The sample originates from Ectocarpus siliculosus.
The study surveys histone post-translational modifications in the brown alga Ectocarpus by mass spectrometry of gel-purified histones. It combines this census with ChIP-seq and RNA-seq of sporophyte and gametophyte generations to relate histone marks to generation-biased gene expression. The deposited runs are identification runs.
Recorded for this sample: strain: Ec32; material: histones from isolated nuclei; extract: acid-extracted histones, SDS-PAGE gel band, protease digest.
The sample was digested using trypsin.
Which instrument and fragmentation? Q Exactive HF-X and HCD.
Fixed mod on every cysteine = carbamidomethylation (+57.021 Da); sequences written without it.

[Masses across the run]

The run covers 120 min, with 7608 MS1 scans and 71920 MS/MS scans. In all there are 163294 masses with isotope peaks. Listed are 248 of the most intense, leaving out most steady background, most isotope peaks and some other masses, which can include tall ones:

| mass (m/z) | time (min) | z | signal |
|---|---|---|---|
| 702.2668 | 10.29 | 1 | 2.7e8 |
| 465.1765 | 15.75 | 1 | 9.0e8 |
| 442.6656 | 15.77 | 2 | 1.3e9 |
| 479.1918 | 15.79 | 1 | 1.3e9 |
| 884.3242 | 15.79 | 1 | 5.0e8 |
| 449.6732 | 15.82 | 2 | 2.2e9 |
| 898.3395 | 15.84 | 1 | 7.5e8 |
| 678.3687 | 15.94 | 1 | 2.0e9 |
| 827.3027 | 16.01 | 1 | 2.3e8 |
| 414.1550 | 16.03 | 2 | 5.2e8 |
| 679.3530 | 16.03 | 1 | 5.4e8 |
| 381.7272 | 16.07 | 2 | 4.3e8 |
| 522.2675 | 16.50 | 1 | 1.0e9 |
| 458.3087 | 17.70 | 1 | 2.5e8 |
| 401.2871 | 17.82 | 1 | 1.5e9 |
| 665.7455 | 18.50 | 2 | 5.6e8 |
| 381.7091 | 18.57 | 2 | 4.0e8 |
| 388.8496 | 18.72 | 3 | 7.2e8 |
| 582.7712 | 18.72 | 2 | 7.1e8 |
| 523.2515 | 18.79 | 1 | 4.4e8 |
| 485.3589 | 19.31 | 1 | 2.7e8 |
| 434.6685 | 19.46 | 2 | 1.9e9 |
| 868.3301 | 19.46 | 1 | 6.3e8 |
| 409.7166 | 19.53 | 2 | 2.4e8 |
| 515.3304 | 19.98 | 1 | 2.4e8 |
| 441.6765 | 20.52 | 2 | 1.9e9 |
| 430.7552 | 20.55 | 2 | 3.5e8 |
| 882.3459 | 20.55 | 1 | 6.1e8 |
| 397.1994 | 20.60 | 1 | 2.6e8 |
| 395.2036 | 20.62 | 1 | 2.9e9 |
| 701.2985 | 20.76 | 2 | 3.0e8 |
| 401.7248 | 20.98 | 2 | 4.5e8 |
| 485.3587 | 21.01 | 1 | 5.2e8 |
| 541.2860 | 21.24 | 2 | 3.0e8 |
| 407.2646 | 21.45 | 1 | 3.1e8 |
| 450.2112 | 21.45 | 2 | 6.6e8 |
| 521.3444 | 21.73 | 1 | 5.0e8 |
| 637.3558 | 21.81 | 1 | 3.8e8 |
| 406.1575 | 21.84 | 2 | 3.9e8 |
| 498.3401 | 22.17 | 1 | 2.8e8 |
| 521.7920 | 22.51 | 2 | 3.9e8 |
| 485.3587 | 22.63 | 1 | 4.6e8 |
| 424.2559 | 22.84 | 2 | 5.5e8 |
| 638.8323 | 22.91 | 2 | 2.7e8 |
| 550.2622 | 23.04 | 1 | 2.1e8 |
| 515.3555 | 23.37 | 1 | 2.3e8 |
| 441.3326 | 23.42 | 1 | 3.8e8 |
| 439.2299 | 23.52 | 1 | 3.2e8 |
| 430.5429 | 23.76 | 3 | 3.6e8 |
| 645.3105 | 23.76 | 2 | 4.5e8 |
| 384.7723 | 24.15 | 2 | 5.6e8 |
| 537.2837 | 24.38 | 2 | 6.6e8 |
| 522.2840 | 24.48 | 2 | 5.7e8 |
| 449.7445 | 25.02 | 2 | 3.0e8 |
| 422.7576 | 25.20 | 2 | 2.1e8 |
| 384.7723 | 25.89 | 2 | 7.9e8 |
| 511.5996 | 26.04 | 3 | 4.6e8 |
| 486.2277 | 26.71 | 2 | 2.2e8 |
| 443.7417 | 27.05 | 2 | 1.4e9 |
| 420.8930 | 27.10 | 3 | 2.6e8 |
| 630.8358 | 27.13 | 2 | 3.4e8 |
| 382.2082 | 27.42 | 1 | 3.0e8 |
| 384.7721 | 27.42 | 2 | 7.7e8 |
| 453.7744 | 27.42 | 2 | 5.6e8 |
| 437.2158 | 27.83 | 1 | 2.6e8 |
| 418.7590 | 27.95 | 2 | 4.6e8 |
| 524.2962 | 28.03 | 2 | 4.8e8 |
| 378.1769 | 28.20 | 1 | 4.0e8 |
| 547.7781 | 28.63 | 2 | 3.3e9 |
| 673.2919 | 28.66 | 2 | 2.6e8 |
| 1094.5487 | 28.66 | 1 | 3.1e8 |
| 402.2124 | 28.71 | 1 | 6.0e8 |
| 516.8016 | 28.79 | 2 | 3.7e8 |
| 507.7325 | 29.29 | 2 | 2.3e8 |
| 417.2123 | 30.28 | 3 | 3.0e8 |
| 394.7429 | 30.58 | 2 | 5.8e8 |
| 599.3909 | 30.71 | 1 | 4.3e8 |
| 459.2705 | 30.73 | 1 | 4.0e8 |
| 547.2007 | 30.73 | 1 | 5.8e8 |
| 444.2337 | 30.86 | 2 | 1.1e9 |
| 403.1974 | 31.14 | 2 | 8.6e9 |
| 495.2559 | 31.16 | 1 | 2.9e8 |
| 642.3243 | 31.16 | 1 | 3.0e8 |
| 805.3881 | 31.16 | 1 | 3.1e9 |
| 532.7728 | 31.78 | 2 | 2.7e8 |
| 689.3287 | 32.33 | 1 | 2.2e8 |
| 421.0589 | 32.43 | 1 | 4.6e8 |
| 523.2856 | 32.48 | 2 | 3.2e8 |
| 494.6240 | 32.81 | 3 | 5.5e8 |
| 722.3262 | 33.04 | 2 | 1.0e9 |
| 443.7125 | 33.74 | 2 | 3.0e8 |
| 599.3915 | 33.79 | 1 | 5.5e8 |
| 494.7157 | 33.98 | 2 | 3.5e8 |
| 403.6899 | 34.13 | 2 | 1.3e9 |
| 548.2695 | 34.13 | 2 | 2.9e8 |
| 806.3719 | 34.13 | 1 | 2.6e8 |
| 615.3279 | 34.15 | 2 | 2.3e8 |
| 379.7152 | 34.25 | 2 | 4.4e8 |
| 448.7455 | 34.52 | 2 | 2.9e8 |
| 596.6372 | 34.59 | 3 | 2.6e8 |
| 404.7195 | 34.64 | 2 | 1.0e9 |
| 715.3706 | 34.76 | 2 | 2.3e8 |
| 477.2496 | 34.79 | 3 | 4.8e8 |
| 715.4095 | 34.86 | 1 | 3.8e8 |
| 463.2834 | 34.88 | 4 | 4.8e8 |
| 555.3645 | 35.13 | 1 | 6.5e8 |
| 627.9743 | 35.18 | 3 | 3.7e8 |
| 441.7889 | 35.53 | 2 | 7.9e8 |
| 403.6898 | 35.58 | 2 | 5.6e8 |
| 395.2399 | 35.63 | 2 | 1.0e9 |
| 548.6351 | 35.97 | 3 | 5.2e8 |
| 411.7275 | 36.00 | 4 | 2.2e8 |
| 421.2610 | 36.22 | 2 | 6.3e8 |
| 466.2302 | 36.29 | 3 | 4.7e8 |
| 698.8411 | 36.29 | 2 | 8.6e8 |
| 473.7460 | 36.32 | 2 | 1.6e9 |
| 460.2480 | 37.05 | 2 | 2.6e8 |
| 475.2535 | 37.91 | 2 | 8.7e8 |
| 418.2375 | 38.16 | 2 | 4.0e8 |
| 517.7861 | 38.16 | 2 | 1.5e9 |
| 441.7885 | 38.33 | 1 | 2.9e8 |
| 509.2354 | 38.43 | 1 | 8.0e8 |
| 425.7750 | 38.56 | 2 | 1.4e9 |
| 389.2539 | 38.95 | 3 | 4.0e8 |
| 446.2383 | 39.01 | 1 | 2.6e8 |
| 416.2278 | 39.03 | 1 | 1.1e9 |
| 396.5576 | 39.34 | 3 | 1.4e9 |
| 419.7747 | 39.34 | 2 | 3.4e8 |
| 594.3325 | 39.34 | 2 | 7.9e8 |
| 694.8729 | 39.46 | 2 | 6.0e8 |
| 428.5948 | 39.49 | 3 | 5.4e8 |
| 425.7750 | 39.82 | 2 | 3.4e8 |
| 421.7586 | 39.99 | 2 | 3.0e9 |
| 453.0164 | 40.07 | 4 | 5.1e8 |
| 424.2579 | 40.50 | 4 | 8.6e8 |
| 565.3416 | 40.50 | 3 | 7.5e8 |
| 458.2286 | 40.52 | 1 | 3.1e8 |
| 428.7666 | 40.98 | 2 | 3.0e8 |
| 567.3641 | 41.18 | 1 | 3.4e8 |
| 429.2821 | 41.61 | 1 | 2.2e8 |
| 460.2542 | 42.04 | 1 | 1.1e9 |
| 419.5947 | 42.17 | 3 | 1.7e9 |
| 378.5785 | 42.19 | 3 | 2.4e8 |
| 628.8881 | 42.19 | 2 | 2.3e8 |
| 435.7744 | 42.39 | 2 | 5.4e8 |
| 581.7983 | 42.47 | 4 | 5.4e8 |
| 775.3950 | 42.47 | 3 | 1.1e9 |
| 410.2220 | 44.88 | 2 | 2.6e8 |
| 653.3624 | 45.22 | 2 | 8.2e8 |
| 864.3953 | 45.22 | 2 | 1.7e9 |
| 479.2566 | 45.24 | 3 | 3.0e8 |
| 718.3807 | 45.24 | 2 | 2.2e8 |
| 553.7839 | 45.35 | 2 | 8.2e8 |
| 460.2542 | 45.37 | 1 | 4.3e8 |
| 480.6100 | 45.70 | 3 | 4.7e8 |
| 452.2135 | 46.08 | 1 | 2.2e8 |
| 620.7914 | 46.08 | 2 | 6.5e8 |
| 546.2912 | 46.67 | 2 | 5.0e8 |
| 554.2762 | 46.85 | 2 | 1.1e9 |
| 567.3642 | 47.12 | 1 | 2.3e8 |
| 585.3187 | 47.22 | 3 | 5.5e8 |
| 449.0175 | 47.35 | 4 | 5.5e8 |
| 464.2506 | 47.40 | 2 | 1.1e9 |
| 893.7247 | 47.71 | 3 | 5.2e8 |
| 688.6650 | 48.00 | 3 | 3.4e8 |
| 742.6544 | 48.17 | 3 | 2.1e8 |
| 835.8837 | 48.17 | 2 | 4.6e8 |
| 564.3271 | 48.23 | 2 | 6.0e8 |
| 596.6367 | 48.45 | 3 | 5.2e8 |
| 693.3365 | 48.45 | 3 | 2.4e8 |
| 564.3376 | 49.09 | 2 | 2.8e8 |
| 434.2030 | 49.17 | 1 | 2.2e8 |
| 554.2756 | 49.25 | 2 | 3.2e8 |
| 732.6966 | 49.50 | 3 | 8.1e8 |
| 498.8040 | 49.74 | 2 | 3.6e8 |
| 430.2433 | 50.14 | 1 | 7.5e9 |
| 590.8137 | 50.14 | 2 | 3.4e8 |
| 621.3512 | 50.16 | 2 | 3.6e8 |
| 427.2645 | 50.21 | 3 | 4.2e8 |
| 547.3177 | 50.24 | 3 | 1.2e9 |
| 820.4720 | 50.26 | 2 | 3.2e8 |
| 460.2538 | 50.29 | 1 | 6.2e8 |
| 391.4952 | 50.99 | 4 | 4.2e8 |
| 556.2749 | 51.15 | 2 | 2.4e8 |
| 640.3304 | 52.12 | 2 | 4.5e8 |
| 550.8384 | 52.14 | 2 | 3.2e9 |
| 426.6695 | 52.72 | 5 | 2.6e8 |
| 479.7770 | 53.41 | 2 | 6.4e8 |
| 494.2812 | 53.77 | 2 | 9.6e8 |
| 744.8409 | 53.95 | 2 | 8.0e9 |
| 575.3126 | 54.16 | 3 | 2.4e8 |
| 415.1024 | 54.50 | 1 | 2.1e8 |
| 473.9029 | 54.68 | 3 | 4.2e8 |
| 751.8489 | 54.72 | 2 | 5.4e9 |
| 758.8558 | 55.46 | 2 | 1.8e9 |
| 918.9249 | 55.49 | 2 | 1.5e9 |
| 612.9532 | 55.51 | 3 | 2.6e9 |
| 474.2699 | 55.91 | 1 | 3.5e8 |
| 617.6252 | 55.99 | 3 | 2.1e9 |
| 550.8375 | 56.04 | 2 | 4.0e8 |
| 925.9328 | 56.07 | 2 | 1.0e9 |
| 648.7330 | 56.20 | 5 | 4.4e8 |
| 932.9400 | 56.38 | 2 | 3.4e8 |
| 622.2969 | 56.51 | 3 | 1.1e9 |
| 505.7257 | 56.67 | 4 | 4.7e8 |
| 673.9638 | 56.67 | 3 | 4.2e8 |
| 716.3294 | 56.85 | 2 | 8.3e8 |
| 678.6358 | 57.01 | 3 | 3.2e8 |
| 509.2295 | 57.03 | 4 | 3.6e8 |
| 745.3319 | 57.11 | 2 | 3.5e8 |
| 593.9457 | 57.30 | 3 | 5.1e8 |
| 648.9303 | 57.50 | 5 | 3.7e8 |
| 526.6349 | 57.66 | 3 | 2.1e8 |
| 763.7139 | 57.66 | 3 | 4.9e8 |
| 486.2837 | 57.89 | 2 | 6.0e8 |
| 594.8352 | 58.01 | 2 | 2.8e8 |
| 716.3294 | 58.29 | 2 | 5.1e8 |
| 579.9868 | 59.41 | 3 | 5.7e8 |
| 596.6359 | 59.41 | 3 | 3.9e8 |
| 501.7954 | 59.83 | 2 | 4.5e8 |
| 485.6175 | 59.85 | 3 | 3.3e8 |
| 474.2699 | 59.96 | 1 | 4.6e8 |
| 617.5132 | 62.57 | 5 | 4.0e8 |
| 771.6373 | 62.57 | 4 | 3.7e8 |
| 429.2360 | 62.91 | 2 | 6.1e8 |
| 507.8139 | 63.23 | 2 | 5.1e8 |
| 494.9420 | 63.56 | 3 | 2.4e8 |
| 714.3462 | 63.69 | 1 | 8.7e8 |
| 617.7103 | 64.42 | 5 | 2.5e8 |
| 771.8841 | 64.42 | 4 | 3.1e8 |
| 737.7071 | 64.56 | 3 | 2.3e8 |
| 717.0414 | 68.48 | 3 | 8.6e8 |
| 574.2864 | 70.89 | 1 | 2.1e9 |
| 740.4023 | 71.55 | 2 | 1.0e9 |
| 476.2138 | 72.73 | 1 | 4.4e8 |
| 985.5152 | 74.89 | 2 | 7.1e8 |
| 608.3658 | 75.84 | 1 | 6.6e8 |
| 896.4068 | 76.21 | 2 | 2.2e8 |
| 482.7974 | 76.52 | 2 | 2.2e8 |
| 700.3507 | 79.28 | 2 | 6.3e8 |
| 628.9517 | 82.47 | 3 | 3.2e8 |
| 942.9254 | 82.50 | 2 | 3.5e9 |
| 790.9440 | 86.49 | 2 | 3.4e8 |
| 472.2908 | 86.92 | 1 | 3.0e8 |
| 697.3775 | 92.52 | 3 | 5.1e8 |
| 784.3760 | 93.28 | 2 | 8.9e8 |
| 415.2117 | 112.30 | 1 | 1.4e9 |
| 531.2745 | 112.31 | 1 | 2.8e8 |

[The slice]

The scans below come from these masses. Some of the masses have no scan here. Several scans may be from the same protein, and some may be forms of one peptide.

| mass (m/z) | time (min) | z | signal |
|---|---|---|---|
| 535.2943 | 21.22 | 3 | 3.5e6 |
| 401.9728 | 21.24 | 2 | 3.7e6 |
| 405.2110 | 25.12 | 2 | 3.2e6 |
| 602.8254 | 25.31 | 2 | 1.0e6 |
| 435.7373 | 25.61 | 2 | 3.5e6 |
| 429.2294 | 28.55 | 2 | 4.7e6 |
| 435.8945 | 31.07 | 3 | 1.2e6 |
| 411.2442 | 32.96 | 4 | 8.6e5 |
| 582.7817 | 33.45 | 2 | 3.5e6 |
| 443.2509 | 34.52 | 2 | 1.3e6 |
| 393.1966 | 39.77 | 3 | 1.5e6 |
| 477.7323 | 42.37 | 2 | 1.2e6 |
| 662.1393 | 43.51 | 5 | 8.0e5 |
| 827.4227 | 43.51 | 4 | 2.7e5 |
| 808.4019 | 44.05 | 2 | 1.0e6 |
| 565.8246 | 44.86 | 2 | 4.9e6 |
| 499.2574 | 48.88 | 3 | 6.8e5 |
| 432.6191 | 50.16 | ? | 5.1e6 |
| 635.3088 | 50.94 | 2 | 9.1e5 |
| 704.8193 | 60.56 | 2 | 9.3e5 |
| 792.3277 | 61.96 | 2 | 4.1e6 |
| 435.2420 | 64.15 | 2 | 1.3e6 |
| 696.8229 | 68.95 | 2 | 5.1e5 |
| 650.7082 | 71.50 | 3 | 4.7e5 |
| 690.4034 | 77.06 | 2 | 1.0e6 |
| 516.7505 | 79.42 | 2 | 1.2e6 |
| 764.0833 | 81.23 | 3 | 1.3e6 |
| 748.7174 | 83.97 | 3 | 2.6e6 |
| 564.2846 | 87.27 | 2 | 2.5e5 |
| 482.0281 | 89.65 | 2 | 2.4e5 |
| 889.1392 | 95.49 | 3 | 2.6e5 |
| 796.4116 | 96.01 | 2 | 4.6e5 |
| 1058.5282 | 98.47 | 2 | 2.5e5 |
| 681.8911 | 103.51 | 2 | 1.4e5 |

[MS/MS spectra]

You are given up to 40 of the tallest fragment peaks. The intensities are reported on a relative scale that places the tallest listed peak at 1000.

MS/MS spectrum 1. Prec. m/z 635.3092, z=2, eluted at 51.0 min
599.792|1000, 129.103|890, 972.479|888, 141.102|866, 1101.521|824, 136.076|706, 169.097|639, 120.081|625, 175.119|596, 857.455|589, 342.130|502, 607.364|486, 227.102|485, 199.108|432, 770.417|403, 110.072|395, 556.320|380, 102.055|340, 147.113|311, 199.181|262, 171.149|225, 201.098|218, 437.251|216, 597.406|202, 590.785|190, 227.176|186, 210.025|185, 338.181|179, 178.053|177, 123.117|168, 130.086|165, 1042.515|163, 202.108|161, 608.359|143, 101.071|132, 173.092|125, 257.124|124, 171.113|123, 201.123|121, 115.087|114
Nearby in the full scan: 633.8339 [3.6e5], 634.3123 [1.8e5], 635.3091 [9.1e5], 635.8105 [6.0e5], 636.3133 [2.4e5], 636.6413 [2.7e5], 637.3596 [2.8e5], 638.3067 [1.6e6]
Candidates:
* APEDSYGLVYR (confident, 99%)
Ions assigned:
599.792  y10++
972.479  y8
141.102  a2
1101.521  y9
136.076  immonium Y
169.097  b2
175.119  y1
857.455  y7
342.130  internal-PED
227.102  internal-PE
199.108  internal-PE-CO
770.417  y6
102.055  immonium E
437.251  y3
590.785  y10-H2O++
338.181  y2
171.113  internal-GL

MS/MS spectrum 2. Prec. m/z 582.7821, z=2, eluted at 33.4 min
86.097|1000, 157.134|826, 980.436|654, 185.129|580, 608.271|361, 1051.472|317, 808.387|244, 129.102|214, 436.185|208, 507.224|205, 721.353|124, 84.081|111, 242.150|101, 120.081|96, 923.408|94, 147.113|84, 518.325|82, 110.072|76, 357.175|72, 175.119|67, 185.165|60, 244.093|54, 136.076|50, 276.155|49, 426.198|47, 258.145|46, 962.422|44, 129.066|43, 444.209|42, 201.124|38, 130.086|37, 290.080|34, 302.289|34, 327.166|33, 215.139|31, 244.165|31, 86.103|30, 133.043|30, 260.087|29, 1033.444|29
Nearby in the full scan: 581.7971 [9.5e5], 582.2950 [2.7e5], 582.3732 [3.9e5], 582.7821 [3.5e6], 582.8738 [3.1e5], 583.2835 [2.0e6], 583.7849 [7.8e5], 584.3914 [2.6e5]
Candidates:
* LAGDSLTACEK (confident, 99%)
Ions assigned:
86.097  immonium L/I
157.134  a2
980.436  y9
185.129  b2
608.271  y5
1051.472  y10
808.387  y7
129.102  y1-H2O
436.185  y3
507.224  y4
721.353  y6
84.081  immonium K-NH3
242.150  b3
923.408  y8
147.113  y1
357.175  b4
244.093  internal-AGD
276.155  y2
426.198  b5-H2O
258.145  y2-H2O
962.422  y9-H2O
129.066  internal-AG
444.209  b5
201.124  internal-SL
130.086  y1-NH3
290.080  internal-CE
215.139  internal-LT
133.043  immonium C(cam)
260.087  internal-GDS

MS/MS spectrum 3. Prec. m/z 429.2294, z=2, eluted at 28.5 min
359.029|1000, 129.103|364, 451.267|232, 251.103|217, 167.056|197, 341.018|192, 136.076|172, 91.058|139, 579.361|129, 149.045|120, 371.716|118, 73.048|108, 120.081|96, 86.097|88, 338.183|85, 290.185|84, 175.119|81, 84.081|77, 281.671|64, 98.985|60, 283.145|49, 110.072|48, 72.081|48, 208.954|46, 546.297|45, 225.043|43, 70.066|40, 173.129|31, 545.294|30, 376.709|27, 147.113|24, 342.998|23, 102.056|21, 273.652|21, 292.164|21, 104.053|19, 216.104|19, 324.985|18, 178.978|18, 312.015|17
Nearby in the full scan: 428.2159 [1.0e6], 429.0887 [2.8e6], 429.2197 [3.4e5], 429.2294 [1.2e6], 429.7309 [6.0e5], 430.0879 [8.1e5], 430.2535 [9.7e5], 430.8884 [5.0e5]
Candidates: unknown

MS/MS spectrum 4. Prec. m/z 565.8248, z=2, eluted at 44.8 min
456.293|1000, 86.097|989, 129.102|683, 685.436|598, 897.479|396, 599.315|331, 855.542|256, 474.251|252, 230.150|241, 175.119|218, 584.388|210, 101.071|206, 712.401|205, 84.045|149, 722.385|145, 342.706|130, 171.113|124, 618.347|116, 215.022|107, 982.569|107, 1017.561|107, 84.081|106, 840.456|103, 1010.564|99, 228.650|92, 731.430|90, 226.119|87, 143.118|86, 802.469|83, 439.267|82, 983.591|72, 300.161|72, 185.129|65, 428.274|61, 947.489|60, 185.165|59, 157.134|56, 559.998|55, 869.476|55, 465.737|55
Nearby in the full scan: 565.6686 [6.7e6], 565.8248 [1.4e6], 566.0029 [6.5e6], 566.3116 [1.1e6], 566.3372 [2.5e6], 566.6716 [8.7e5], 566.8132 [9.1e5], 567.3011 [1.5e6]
Candidates:
* IGSAAITIEGAK (probable, 90%)
Ions assigned:
86.097  immonium L/I
129.102  y1-H2O
230.150  a3
84.045  immonium E-H2O
171.113  b2
618.347  y6
1017.561  y11
84.081  immonium K-NH3
731.430  y7
143.118  a2
802.469  y8

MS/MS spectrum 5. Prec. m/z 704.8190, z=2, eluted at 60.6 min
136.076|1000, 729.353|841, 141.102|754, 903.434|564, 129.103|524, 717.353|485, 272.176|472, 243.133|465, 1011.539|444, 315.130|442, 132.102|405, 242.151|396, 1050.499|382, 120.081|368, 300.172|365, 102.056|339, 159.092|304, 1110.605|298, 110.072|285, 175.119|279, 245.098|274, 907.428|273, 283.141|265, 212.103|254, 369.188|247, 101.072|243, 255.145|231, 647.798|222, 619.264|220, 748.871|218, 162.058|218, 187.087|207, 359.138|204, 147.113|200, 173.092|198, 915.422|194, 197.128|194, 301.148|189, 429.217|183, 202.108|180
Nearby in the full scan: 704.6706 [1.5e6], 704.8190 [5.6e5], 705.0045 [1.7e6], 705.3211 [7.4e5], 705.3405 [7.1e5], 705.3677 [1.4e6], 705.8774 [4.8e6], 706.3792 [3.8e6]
Candidates:
* GGPM[+15.9949]FWADEVGAR (confident, 99%)
Ions assigned:
903.434  y8
717.353  y7
1050.499  y9
120.081  immonium F
102.056  immonium E
159.092  immonium W
175.119  y1
212.103  b3
647.798  y11++
359.138  b4

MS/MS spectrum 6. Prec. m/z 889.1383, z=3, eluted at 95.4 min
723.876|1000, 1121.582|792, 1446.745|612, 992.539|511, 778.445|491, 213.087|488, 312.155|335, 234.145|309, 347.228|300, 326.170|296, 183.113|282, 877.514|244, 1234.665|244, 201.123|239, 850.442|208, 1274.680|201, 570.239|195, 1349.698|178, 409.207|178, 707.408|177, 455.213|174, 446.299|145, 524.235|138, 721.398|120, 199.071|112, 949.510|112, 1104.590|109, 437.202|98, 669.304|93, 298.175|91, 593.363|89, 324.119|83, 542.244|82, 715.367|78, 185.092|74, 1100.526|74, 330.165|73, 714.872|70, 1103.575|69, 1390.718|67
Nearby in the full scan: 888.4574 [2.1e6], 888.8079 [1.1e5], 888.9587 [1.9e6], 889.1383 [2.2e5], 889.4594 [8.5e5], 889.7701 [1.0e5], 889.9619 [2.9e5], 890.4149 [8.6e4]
Candidates:
* ALEAGLVDHVVGASAPDLVEAAVSFAR via the M+1 peak (possible, 60%)
Ions assigned:
850.442  y8
1274.680  y12
721.398  y7
949.510  y9
1104.590  b11
1103.575  y22-NH3++
1390.718  b15

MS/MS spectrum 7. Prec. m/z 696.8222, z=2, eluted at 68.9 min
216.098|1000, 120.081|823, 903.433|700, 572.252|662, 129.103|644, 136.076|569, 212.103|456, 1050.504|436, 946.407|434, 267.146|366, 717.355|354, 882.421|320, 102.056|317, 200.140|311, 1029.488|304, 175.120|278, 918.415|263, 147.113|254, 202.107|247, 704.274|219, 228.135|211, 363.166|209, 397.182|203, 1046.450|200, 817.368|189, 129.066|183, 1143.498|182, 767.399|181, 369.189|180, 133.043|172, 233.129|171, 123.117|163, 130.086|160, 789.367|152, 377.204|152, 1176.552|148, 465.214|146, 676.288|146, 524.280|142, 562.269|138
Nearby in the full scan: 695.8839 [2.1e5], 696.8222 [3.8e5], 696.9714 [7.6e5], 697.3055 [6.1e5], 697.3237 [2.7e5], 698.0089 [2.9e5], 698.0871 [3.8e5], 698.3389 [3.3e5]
Relative to scan 5, the neutral mass is about 15.99 Da lighter. Recurring here: scan 5's b3, y1, y7, y8 and y9.
Candidates:
* GGPMFWADEVGAR (probable, 90%)
Ions assigned:
120.081  immonium F
903.433  y8
212.103  b3
1050.504  y9
717.355  y7
102.056  immonium E
175.120  y1
228.135  internal-VGA
676.288  b6

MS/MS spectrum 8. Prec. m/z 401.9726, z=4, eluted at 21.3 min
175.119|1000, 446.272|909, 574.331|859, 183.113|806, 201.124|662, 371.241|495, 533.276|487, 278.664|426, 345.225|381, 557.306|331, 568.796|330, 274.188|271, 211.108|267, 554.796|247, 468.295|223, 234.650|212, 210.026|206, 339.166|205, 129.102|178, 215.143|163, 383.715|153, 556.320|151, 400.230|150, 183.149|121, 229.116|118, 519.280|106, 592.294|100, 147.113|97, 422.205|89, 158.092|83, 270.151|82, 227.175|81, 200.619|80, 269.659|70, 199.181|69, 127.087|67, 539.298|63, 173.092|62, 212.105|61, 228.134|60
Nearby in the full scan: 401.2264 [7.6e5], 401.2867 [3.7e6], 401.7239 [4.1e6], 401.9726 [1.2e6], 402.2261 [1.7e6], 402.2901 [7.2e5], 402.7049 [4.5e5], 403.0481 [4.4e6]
Candidates:
* RKDPDRPAEAPPVR via the M+1 peak (probable, 90%)
Ions assigned:
175.119  y1
371.241  y3
533.276  b9++
568.796  b10++
274.188  y2
468.295  y4
234.650  y4++
400.230  b3
158.092  y1-NH3
200.619  b3++

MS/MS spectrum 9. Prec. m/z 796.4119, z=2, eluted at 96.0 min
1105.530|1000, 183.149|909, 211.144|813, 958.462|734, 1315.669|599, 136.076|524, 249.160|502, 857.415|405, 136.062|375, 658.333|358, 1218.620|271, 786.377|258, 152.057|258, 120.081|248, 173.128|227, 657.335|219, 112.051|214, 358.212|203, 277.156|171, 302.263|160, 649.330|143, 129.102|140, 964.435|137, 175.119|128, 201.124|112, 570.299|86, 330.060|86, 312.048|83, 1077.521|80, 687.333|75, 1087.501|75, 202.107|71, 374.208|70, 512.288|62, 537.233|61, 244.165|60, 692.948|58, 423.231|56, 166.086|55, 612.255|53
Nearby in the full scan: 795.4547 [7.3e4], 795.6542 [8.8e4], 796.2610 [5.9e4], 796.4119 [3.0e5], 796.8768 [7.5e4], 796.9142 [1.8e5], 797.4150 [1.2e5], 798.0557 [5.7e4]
Candidates:
* YLPLFTAESFFTR (confident, 99%)
Ions assigned:
1105.530  y9
183.149  internal-LP-CO
211.144  internal-LP
958.462  y8
1315.669  y11
136.076  immonium Y
249.160  a2
857.415  y7
658.333  y11++
1218.620  y10
786.377  y6
120.081  immonium F
657.335  y5
358.212  internal-PLF
277.156  b2
649.330  y11-H2O++
175.119  y1
570.299  y4
374.208  b3
423.231  y3

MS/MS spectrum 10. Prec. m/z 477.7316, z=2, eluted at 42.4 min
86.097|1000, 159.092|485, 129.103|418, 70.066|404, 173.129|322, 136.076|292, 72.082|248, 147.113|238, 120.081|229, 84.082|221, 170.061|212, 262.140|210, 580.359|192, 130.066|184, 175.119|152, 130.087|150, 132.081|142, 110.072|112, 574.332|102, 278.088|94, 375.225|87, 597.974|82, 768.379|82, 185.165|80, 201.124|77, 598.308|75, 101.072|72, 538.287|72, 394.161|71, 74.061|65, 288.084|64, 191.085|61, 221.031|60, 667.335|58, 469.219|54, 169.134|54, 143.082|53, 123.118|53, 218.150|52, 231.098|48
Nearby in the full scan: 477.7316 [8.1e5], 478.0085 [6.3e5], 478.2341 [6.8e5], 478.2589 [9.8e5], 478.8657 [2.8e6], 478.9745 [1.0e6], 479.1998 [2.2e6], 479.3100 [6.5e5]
Candidates:
* WTEYIDK (confident, 99%)
Ions assigned:
86.097  immonium L/I
159.092  immonium W
129.103  y1-H2O
136.076  immonium Y
147.113  y1
84.082  immonium K-NH3
262.140  y2
130.087  y1-NH3
375.225  y3
768.379  y6
538.287  y4
394.161  internal-TEY
74.061  immonium T
667.335  y5
469.219  precursor-NH3++
231.098  internal-TE

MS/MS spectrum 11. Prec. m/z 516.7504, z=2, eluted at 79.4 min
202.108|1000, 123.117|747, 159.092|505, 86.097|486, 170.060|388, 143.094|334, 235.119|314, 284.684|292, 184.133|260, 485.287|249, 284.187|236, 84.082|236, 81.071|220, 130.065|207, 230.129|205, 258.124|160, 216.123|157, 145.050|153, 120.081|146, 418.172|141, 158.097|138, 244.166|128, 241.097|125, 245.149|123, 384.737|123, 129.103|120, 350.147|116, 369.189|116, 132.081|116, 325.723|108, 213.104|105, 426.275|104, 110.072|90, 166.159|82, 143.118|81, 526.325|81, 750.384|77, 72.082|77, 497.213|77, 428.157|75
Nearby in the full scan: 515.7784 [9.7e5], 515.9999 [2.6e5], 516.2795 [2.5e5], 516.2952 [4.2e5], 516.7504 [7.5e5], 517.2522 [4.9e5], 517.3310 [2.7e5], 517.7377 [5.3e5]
Candidates:
* WAFLPHDF (unlikely, 25%)
Ions assigned:
159.092  immonium W
86.097  immonium L/I
230.129  a2
258.124  b2
120.081  immonium F
418.172  y3
350.147  internal-PHD
110.072  immonium H
497.213  y4-H2O

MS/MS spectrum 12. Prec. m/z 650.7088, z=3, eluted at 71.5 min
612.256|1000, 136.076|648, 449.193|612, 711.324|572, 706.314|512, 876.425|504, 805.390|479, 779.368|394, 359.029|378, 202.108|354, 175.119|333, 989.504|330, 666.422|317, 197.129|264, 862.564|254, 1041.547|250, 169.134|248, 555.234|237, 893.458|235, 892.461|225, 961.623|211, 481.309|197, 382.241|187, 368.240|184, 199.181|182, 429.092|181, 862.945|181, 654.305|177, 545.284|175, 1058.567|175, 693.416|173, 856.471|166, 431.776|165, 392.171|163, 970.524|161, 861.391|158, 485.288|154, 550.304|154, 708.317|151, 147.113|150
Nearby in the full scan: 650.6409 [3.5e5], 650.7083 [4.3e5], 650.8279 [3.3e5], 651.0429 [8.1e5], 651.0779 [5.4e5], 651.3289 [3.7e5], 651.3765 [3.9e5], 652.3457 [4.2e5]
Candidates:
* LLKDPVPVVLAVCDAAAAK (probable, 90%)
Ions assigned:
706.314  y7
876.425  y9
805.390  y8
989.504  y10
666.422  b6
169.134  b3-H2O++
961.623  b9
481.309  b9++
382.241  b7++
199.181  a2
431.776  b8++
147.113  y1

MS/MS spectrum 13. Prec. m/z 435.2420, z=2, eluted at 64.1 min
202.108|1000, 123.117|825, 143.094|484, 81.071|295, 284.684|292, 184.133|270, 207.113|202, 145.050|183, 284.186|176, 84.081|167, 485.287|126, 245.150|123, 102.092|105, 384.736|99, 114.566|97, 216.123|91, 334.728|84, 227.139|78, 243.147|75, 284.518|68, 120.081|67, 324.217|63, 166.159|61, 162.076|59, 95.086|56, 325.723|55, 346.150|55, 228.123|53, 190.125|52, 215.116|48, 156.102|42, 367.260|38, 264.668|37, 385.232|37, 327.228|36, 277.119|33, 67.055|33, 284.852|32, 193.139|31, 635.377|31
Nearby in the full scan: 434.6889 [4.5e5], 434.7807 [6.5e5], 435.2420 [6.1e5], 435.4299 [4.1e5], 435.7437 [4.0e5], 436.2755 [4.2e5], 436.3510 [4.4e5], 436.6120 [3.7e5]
Candidates:
* SFFEVLK (possible, 60%)
Ions assigned:
207.113  a2
84.081  immonium K-NH3
120.081  immonium F
635.377  y5

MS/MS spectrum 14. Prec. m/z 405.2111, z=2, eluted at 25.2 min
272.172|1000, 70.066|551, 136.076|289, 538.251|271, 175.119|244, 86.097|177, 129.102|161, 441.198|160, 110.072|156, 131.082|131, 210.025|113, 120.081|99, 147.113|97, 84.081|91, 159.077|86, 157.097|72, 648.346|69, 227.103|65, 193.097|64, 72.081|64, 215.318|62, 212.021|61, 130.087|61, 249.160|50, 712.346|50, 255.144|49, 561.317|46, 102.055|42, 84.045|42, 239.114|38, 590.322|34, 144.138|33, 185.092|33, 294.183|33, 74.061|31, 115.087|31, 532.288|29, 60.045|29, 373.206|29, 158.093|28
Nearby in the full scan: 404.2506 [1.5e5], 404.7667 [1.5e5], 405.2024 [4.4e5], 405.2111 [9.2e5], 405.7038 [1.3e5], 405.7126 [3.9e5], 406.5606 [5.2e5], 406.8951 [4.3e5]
Candidates: unknown

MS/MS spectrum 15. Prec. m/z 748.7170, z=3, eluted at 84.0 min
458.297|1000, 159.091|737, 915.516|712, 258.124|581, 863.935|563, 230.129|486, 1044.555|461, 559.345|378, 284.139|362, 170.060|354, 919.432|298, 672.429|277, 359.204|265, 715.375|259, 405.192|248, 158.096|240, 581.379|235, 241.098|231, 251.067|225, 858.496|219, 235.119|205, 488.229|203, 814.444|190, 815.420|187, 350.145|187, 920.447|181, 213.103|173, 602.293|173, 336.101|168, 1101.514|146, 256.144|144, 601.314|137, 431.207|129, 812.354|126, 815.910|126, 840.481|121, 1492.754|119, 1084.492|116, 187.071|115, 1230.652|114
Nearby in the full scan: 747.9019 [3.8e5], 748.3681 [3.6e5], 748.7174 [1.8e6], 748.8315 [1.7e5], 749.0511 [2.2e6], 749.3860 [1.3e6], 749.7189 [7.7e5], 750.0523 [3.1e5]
Candidates:
* WAFLPHDFSVEGGELTPTLK (confident, 99%)
Ions assigned:
458.297  y4
159.091  immonium W
915.516  y9
258.124  b2
863.935  y16++
230.129  a2
1044.555  y10
559.345  y5
672.429  y6
405.192  b3
858.496  y8
235.119  internal-PH
350.145  internal-PHD
1101.514  b9
840.481  y8-H2O
1492.754  y14
187.071  internal-EG
1230.652  y12

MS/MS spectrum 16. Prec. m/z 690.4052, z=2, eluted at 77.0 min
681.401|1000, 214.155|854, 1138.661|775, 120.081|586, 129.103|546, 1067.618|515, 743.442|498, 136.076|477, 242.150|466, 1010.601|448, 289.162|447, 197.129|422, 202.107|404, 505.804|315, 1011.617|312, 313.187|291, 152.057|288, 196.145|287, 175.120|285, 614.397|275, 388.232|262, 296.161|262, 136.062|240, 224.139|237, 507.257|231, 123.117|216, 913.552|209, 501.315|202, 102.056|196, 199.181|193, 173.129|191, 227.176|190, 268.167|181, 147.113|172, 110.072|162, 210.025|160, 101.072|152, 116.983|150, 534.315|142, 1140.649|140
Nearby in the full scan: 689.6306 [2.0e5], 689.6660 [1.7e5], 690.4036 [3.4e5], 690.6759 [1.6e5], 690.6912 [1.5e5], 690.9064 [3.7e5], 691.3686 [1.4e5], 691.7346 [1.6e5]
Candidates:
* QLAGPGLELLVGGR (confident, 99%)
Ions assigned:
681.401  precursor-H2O++
214.155  a2
1138.661  y12
1067.618  y11
743.442  y7
242.150  b2
1010.601  y10
289.162  y3
505.804  y10++
313.187  b3
175.120  y1
614.397  y6
388.232  y4
296.161  b3-NH3
224.139  b2-H2O
507.257  b6-NH3
913.552  y9
501.315  y5
102.056  immonium E
199.181  internal-LL-CO
227.176  internal-LL
268.167  internal-PGL
101.072  a1
534.315  y11++

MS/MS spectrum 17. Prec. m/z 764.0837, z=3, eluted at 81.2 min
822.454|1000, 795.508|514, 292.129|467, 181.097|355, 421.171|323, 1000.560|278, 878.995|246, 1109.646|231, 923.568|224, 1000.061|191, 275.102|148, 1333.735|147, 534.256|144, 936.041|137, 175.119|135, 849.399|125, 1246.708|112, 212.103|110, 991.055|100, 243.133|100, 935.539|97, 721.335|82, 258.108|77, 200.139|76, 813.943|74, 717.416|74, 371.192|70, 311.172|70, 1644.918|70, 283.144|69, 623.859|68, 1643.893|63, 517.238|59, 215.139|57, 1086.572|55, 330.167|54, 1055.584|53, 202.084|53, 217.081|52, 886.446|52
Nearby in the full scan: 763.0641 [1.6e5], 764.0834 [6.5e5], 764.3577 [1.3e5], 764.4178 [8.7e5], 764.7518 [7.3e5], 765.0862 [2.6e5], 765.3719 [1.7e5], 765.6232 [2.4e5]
Candidates:
* YQELLPNVSHWQPSPLLLR (confident, 99%)
Ions assigned:
822.454  y14++
795.508  y7
292.129  b2
421.171  b3
1000.560  y17++ M+1
878.995  y15++
1109.646  y9
923.568  y8
1000.061  y17++
275.102  b2-NH3
1333.735  y11
534.256  b4
936.041  y16++ M+1
175.119  y1
1246.708  y10
212.103  internal-PN
991.055  y17-H2O++
243.133  internal-EL
935.539  y16++
258.108  internal-QE
813.943  y14-NH3++
371.192  internal-QEL
311.172  internal-PNV
623.859  y10++
1643.893  y14
215.139  internal-EL-CO
1055.584  y18-NH3++

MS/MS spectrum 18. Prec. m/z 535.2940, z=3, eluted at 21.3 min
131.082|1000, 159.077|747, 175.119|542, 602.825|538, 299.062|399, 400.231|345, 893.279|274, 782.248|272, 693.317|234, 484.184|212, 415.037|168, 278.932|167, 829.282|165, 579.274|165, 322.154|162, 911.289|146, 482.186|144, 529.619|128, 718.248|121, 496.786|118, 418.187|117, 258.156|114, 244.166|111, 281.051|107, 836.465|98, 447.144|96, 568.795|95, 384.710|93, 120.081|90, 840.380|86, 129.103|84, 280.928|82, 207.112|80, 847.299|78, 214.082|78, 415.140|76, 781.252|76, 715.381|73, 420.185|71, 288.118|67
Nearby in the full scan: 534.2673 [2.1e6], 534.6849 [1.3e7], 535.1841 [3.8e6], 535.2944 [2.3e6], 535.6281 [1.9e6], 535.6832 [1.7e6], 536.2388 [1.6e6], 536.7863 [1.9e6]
Candidates:
* RKDPDRPAEAPPVR (probable, 90%)
Ions assigned:
175.119  y1
602.825  y11++
400.231  b3
529.619  precursor-NH3+++
496.786  y9++
836.465  y8
568.795  b10++
384.710  b6++
715.381  b13++

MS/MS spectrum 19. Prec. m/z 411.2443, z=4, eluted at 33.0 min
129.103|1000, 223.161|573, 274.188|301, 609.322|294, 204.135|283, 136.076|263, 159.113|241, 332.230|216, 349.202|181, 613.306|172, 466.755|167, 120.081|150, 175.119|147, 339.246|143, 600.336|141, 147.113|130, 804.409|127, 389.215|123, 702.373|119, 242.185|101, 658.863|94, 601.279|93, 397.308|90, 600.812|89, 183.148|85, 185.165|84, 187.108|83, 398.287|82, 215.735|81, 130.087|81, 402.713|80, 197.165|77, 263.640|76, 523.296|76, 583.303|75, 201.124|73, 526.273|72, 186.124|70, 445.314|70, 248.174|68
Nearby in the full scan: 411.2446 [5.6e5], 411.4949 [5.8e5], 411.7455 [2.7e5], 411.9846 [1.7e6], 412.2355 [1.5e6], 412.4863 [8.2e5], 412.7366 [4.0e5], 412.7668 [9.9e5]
Candidates:
* LRKPPLNPLSHDVR (confident, 99%)
Ions assigned:
274.188  y2
613.306  y5
175.119  y1
389.215  y3
398.287  b3
263.640  y4++
526.273  y4
248.174  b4++
Likely also present: KLSVGDLKDEDLKGK (4+), giving y1 147.113, y2 204.135, b2 242.185, y3 332.230, y4 445.314, b6 600.336, y7 804.409

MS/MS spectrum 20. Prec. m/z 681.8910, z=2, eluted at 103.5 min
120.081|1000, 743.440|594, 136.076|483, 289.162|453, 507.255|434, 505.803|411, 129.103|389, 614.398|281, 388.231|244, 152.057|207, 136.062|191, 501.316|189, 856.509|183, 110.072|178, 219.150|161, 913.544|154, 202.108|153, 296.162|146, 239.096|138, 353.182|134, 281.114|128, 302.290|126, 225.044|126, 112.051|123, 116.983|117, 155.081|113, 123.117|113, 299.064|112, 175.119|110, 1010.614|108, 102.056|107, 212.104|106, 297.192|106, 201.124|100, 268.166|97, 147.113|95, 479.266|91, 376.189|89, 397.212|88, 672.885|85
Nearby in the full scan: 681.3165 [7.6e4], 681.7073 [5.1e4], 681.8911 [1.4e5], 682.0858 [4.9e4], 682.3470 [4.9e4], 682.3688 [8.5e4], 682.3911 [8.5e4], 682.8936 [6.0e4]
Relative to scan 16, this peptide measures about 17.03 Da lighter. The peaks in common include scan 16's y1, y3, y4, y5, y6, y7, y9 and y10++. Moved by the same mass: scan 16's b3 to 296.162.
Candidates:
* [-17.0265]-QLAGPGLELLVGGR (confident, 99%)
Ions assigned:
743.440  y7
289.162  y3
507.255  b6
505.803  y10++
614.398  y6
388.231  y4
501.316  y5
913.544  y9
296.162  b3
353.182  b4
155.081  internal-GP
175.119  y1
102.056  immonium E
212.104  internal-GPG
268.166  a3
672.885  precursor-H2O++

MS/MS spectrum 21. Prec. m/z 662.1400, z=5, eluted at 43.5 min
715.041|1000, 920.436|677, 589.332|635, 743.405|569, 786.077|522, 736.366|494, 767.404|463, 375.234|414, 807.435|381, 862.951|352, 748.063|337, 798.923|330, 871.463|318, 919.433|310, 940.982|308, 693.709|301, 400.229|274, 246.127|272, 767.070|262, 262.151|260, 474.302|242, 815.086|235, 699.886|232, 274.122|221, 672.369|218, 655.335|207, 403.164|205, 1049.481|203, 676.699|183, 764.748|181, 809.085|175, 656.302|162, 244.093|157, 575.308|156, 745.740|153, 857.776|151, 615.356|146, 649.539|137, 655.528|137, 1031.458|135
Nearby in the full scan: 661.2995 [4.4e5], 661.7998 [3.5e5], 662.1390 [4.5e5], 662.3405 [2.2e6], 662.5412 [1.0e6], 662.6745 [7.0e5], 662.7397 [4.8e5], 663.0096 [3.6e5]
Candidates:
* RKDPDRPAEAPPVRM[+15.9949]PVVDVGGSQM[+15.9949]DVISR (probable, 90%)
Ions assigned:
715.041  b19+++
589.332  y5
786.077  b22+++
736.366  y6
767.404  b21+++ M+1
375.234  y3
748.063  b20+++
400.229  b3
767.070  b21+++
262.151  y2
474.302  y4
815.086  b23+++
672.369  y6-CH4SO
676.699  b18+++
857.776  b24+++

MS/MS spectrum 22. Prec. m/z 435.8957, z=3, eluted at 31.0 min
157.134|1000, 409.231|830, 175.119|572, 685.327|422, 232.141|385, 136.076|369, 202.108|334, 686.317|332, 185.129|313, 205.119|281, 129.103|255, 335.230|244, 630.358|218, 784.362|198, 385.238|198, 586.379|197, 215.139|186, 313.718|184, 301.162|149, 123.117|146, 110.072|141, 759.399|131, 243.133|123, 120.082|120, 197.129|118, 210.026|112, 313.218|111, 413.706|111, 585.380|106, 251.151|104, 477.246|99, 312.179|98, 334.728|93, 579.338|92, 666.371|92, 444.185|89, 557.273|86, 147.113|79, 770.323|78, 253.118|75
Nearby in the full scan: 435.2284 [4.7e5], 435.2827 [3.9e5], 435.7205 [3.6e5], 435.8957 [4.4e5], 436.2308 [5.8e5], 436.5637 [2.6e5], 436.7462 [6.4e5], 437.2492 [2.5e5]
Candidates:
* KGGFSYSGIPHR (confident, 99%)
Ions assigned:
409.231  y3
175.119  y1
136.076  immonium Y
205.119  y3++
784.362  b8
110.072  immonium H
120.082  immonium F
477.246  b5
312.179  y2
579.338  y5
666.371  y6
557.273  b11-H2O++

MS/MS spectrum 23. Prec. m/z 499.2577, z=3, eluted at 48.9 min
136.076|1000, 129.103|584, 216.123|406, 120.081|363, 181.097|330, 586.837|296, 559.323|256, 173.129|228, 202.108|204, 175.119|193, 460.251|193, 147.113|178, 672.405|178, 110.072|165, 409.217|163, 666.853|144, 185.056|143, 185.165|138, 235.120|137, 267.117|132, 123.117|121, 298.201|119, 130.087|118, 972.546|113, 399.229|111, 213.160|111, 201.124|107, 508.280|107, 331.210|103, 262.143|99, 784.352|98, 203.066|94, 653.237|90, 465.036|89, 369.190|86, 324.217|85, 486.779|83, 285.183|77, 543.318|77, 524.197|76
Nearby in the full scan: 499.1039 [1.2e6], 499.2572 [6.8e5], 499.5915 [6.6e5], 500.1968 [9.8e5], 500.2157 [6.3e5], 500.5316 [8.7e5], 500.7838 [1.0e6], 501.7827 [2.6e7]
Candidates:
* YCSLGDKLVEVGR (confident, 99%)
Ions assigned:
136.076  immonium Y
586.837  y11++
559.323  y5
175.119  y1
460.251  y4
672.405  y6
666.853  y12++
972.546  y9
331.210  y3
486.779  y9++
543.318  y10++

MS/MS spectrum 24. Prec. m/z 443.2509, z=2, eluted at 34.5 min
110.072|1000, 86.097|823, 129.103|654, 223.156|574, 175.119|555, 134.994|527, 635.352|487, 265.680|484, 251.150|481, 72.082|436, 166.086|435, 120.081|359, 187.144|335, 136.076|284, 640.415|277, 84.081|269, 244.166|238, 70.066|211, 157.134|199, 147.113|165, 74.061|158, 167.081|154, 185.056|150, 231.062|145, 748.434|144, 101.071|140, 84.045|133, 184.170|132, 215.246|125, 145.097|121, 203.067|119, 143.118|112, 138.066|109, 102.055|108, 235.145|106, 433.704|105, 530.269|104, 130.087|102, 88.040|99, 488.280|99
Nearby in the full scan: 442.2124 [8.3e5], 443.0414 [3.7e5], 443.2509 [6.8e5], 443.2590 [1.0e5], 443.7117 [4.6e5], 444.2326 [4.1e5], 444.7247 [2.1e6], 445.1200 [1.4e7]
Candidates:
* HLFLAER (probable, 95%)
Ions assigned:
110.072  immonium H
86.097  immonium L/I
223.156  a2
175.119  y1
635.352  y5
251.150  b2
120.081  immonium F
748.434  y6
84.045  immonium E-H2O
102.055  immonium E
488.280  y4

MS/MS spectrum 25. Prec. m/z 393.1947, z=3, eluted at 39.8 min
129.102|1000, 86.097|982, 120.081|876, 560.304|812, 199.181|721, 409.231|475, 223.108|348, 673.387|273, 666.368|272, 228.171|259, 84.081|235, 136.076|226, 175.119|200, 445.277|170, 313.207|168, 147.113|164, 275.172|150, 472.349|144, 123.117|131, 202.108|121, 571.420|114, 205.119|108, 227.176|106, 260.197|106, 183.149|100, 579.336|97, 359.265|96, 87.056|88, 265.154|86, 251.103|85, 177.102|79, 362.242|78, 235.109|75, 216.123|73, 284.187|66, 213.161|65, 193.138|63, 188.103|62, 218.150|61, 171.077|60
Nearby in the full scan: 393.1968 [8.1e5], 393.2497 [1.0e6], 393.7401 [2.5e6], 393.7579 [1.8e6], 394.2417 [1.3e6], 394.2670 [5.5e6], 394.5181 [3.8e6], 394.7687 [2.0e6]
Compared with scan 22, the neutral mass is about 128.10 Da lighter. Shared peaks include scan 22's y1, y3, y3++, y5 and y6.
Candidates:
* GGFSYSGIPHR (probable, 90%)
Ions assigned:
86.097  immonium L/I
120.081  immonium F
409.231  y3
666.368  y6
136.076  immonium Y
175.119  y1
205.119  y3++
579.336  y5
87.056  a2

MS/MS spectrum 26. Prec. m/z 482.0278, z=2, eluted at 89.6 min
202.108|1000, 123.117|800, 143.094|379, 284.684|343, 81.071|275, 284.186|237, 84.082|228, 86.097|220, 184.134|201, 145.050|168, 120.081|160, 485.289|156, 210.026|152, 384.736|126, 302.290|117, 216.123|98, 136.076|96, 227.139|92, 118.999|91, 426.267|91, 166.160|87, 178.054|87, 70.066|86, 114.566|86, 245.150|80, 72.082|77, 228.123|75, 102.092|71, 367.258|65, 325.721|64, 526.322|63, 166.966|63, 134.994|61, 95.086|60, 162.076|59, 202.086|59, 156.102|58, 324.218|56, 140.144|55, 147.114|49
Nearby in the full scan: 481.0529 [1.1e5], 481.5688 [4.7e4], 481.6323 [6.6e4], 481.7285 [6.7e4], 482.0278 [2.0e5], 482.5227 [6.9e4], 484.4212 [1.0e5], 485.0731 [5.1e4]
Candidates: no reliable match

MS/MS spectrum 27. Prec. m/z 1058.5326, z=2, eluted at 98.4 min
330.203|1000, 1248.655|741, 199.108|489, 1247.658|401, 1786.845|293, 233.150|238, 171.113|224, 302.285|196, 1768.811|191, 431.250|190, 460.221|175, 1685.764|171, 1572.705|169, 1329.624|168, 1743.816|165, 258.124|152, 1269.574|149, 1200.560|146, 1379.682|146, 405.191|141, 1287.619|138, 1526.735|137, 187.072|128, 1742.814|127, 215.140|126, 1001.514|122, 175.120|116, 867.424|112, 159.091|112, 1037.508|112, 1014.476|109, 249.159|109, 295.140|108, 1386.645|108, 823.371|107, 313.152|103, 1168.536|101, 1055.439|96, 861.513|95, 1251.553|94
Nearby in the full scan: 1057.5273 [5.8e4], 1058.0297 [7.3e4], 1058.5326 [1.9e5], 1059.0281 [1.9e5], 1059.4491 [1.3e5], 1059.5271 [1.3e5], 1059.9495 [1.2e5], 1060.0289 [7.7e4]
Candidates:
* WAFLPHDFSVEGGELTPTL (probable, 90%)
Ions assigned:
330.203  y3
199.108  internal-TP
1786.845  b16
233.150  y2
171.113  internal-TP-CO
1768.811  b16-H2O
431.250  y4
1685.764  b15
1572.705  b14
1329.624  b11
258.124  b2
1200.560  b10
405.191  b3
187.072  internal-EG
215.140  y2-H2O
867.424  b7
159.091  immonium W
1014.476  b8
1386.645  b12

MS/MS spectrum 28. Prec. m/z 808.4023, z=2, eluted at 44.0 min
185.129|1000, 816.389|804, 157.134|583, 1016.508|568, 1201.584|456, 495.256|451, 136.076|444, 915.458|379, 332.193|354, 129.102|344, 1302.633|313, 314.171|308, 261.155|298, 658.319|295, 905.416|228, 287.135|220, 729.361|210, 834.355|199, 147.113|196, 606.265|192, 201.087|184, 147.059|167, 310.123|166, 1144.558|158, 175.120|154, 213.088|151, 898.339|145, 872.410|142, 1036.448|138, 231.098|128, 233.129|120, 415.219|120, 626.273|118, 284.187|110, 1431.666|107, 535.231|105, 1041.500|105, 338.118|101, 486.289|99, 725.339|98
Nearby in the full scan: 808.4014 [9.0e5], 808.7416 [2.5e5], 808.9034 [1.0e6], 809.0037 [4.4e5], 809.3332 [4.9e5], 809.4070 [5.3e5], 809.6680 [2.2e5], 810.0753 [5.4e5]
Candidates:
* LAETGQTVSAYYANK (confident, 99%)
Ions assigned:
185.129  b2
816.389  y7
157.134  a2
1016.508  y9
1201.584  y11
495.256  y4
136.076  immonium Y
915.458  y8
332.193  y3
129.102  y1-H2O
1302.633  y12
314.171  b3
261.155  y2
658.319  y5
287.135  internal-TGQ
729.361  y6
147.113  y1
201.087  internal-AE
1144.558  y10
213.088  internal-ET-H2O
231.098  internal-ET
415.219  b4
1431.666  y13

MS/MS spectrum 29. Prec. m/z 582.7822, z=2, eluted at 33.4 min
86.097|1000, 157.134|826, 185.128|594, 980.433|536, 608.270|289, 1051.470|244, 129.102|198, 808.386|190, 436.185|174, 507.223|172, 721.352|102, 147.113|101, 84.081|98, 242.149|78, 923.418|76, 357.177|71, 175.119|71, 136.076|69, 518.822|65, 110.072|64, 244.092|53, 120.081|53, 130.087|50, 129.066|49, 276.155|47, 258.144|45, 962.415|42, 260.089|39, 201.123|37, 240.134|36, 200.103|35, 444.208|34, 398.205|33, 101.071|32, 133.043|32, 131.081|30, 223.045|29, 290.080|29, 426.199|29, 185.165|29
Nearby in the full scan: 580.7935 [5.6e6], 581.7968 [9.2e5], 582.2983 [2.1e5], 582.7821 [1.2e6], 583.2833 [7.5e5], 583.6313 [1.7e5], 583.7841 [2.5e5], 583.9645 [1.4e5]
Same precursor as scan 2 and at about the same time. The peaks in common include that scan's y3, y4, y5, y6, y7, y8, y9 and y10.
Candidates:
* LAGDSLTACEK (confident, 99%)
Ions assigned:
86.097  immonium L/I
157.134  a2
185.128  b2
980.433  y9
608.270  y5
1051.470  y10
129.102  y1-H2O
808.386  y7
436.185  y3
507.223  y4
721.352  y6
147.113  y1
84.081  immonium K-NH3
242.149  b3
923.418  y8
357.177  b4
244.092  internal-AGD
130.087  y1-NH3
129.066  internal-AG
276.155  y2
258.144  y2-H2O
962.415  y9-H2O
260.089  internal-GDS
201.123  internal-SL
444.208  b5
101.071  internal-AG-CO
133.043  immonium C(cam)
290.080  internal-CE
426.199  b5-H2O

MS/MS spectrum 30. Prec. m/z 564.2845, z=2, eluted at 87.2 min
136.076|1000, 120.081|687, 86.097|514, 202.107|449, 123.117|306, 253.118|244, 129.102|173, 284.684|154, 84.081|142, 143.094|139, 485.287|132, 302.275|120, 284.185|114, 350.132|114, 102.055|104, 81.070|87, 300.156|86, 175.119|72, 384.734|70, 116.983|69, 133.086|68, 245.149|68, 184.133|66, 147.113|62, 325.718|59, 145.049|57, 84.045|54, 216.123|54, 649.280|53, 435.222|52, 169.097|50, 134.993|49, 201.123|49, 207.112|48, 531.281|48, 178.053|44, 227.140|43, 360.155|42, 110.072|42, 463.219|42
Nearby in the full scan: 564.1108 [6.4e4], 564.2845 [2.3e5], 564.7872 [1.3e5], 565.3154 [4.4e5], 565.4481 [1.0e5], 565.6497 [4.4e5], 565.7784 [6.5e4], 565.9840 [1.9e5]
Candidates:
* YADIIEGLYA (probable, 90%)
Ions assigned:
136.076  immonium Y
86.097  immonium L/I
253.118  y2
350.132  b3
102.055  immonium E
300.156  internal-ADI
84.045  immonium E-H2O
435.222  a4
207.112  a2
463.219  b4

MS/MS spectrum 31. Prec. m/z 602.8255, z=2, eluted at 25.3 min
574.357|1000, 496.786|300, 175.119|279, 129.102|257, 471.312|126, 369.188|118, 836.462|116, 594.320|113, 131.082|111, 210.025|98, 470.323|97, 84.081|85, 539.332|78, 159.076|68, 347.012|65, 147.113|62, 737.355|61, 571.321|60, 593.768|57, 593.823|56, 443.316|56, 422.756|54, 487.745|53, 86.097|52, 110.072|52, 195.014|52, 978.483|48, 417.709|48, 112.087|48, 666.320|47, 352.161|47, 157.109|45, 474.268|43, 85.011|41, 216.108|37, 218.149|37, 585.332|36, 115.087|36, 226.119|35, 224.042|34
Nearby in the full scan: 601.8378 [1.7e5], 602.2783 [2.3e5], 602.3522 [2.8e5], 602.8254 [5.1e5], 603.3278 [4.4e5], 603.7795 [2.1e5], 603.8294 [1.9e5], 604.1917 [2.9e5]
Against scan 18, the neutral mass is about 399.22 Da lighter. Shared peaks include that scan's y1, y8 and y9++.
Candidates:
* PDRPAEAPPVR (confident, 99%)
Ions assigned:
496.786  y9++
175.119  y1
369.188  b3
836.462  y8
539.332  y5
737.355  b7
593.823  precursor-H2O++
417.709  b8++
112.087  immonium R-NH3
666.320  b6
352.161  b3-NH3
157.109  y1-H2O

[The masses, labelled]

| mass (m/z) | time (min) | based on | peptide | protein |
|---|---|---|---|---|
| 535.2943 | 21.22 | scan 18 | RKDPDRPAEAPPVR | clpP |
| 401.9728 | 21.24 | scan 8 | RKDPDRPAEAPPVR via the M+1 peak | clpP |
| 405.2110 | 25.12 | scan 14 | unassigned | - |
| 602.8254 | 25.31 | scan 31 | PDRPAEAPPVR | clpP |
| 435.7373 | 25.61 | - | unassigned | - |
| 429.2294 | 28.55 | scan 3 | unassigned | - |
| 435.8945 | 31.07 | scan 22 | KGGFSYSGIPHR | Cyclic nucleotide-binding protein (D7G6H5) |
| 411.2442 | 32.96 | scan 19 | LRKPPLNPLSHDVR | Enoyl-Coenzyme A hydratase/3-hydroxyacyl Coenzyme A dehydrogenase (D7G579) |
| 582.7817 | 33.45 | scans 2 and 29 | LAGDSLTACEK | LACS |
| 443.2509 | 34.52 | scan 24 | HLFLAER | Enoyl-Coenzyme A hydratase/3-hydroxyacyl Coenzyme A dehydrogenase (D7G579) |
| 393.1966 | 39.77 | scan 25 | GGFSYSGIPHR | Cyclic nucleotide-binding protein (D7G6H5) |
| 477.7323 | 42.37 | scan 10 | WTEYIDK | LACS |
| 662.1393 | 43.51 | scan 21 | RKDPDRPAEAPPVRM[+15.9949]PVVDVGGSQM[+15.9949]DVISR | clpP |
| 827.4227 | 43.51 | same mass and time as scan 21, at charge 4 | RKDPDRPAEAPPVRM[+15.9949]PVVDVGGSQM[+15.9949]DVISR | clpP |
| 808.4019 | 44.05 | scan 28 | LAETGQTVSAYYANK | Enoyl-Coenzyme A hydratase/3-hydroxyacyl Coenzyme A dehydrogenase (D7G579) |
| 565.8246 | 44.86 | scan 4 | IGSAAITIEGAK | LACS |
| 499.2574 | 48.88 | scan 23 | YCSLGDKLVEVGR | Enoyl-Coenzyme A hydratase/3-hydroxyacyl Coenzyme A dehydrogenase (D7G579) |
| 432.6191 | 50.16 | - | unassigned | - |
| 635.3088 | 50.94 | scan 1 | APEDSYGLVYR | Uncharacterized protein (D8LI99) |
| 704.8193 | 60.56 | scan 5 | GGPM[+15.9949]FWADEVGAR | Enoyl-Coenzyme A hydratase/3-hydroxyacyl Coenzyme A dehydrogenase (D7G579) |
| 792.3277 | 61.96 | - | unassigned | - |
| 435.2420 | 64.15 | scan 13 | SFFEVLK (uncertain) | Cyclic nucleotide-binding protein (D7G6H5), if the peptide is right |
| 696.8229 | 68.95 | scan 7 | GGPMFWADEVGAR | Enoyl-Coenzyme A hydratase/3-hydroxyacyl Coenzyme A dehydrogenase (D7G579) |
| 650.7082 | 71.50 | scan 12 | LLKDPVPVVLAVCDAAAAK | Enoyl-Coenzyme A hydratase/3-hydroxyacyl Coenzyme A dehydrogenase (D7G579) |
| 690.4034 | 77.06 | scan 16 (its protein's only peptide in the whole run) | QLAGPGLELLVGGR | SdH (rests on one peptide) |
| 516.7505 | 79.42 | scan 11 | WAFLPHDF (only a guess) | LACS, if the peptide is right |
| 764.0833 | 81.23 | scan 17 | YQELLPNVSHWQPSPLLLR | Enoyl-Coenzyme A hydratase/3-hydroxyacyl Coenzyme A dehydrogenase (D7G579) |
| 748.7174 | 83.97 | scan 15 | WAFLPHDFSVEGGELTPTLK | LACS |
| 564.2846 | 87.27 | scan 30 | YADIIEGLYA | LACS |
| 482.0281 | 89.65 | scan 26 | unassigned | - |
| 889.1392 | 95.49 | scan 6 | ALEAGLVDHVVGASAPDLVEAAVSFAR via the M+1 peak (uncertain) | Enoyl-Coenzyme A hydratase/3-hydroxyacyl Coenzyme A dehydrogenase (D7G579), if the peptide is right |
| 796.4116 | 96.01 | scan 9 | YLPLFTAESFFTR | Cyclic nucleotide-binding protein (D7G6H5) |
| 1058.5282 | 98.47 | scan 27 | WAFLPHDFSVEGGELTPTL | LACS |
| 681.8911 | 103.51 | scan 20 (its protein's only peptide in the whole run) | [-17.0265]-QLAGPGLELLVGGR | SdH (rests on one peptide) |

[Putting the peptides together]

- Scans 2, 4, 10, 15, 27, 29 and 30: 6 peptides of Long chain acyl-coA synthetase (LACS, D7G3S9). These scans cover residues 185-207, 212-218, 237-256 and 266-275 of its 275 residues. Scan 11 may belong here too.
- Scans 5, 7, 12, 17, 19, 23, 24 and 28: 7 peptides of Enoyl-Coenzyme A hydratase/3-hydroxyacyl Coenzyme A dehydrogenase (Esi_0063_0042, D7G579). These scans cover residues 16-29, 210-228, 280-286, 557-569, 659-671 and 680-713 of its 719 residues. Scan 6 may belong here too.
- Scans 8, 18, 21 and 31: 3 peptides of ATP-dependent Clp protease proteolytic subunit (clpP, D8LGQ4). These scans cover residues 77-106 of its 292 residues.
- Scans 9, 22 and 25: 3 peptides of Cyclic nucleotide-binding protein (Esi_0075_0018, D7G6H5). These scans cover residues 25-37 and 82-93 of its 882 residues. Scan 13 may belong here too.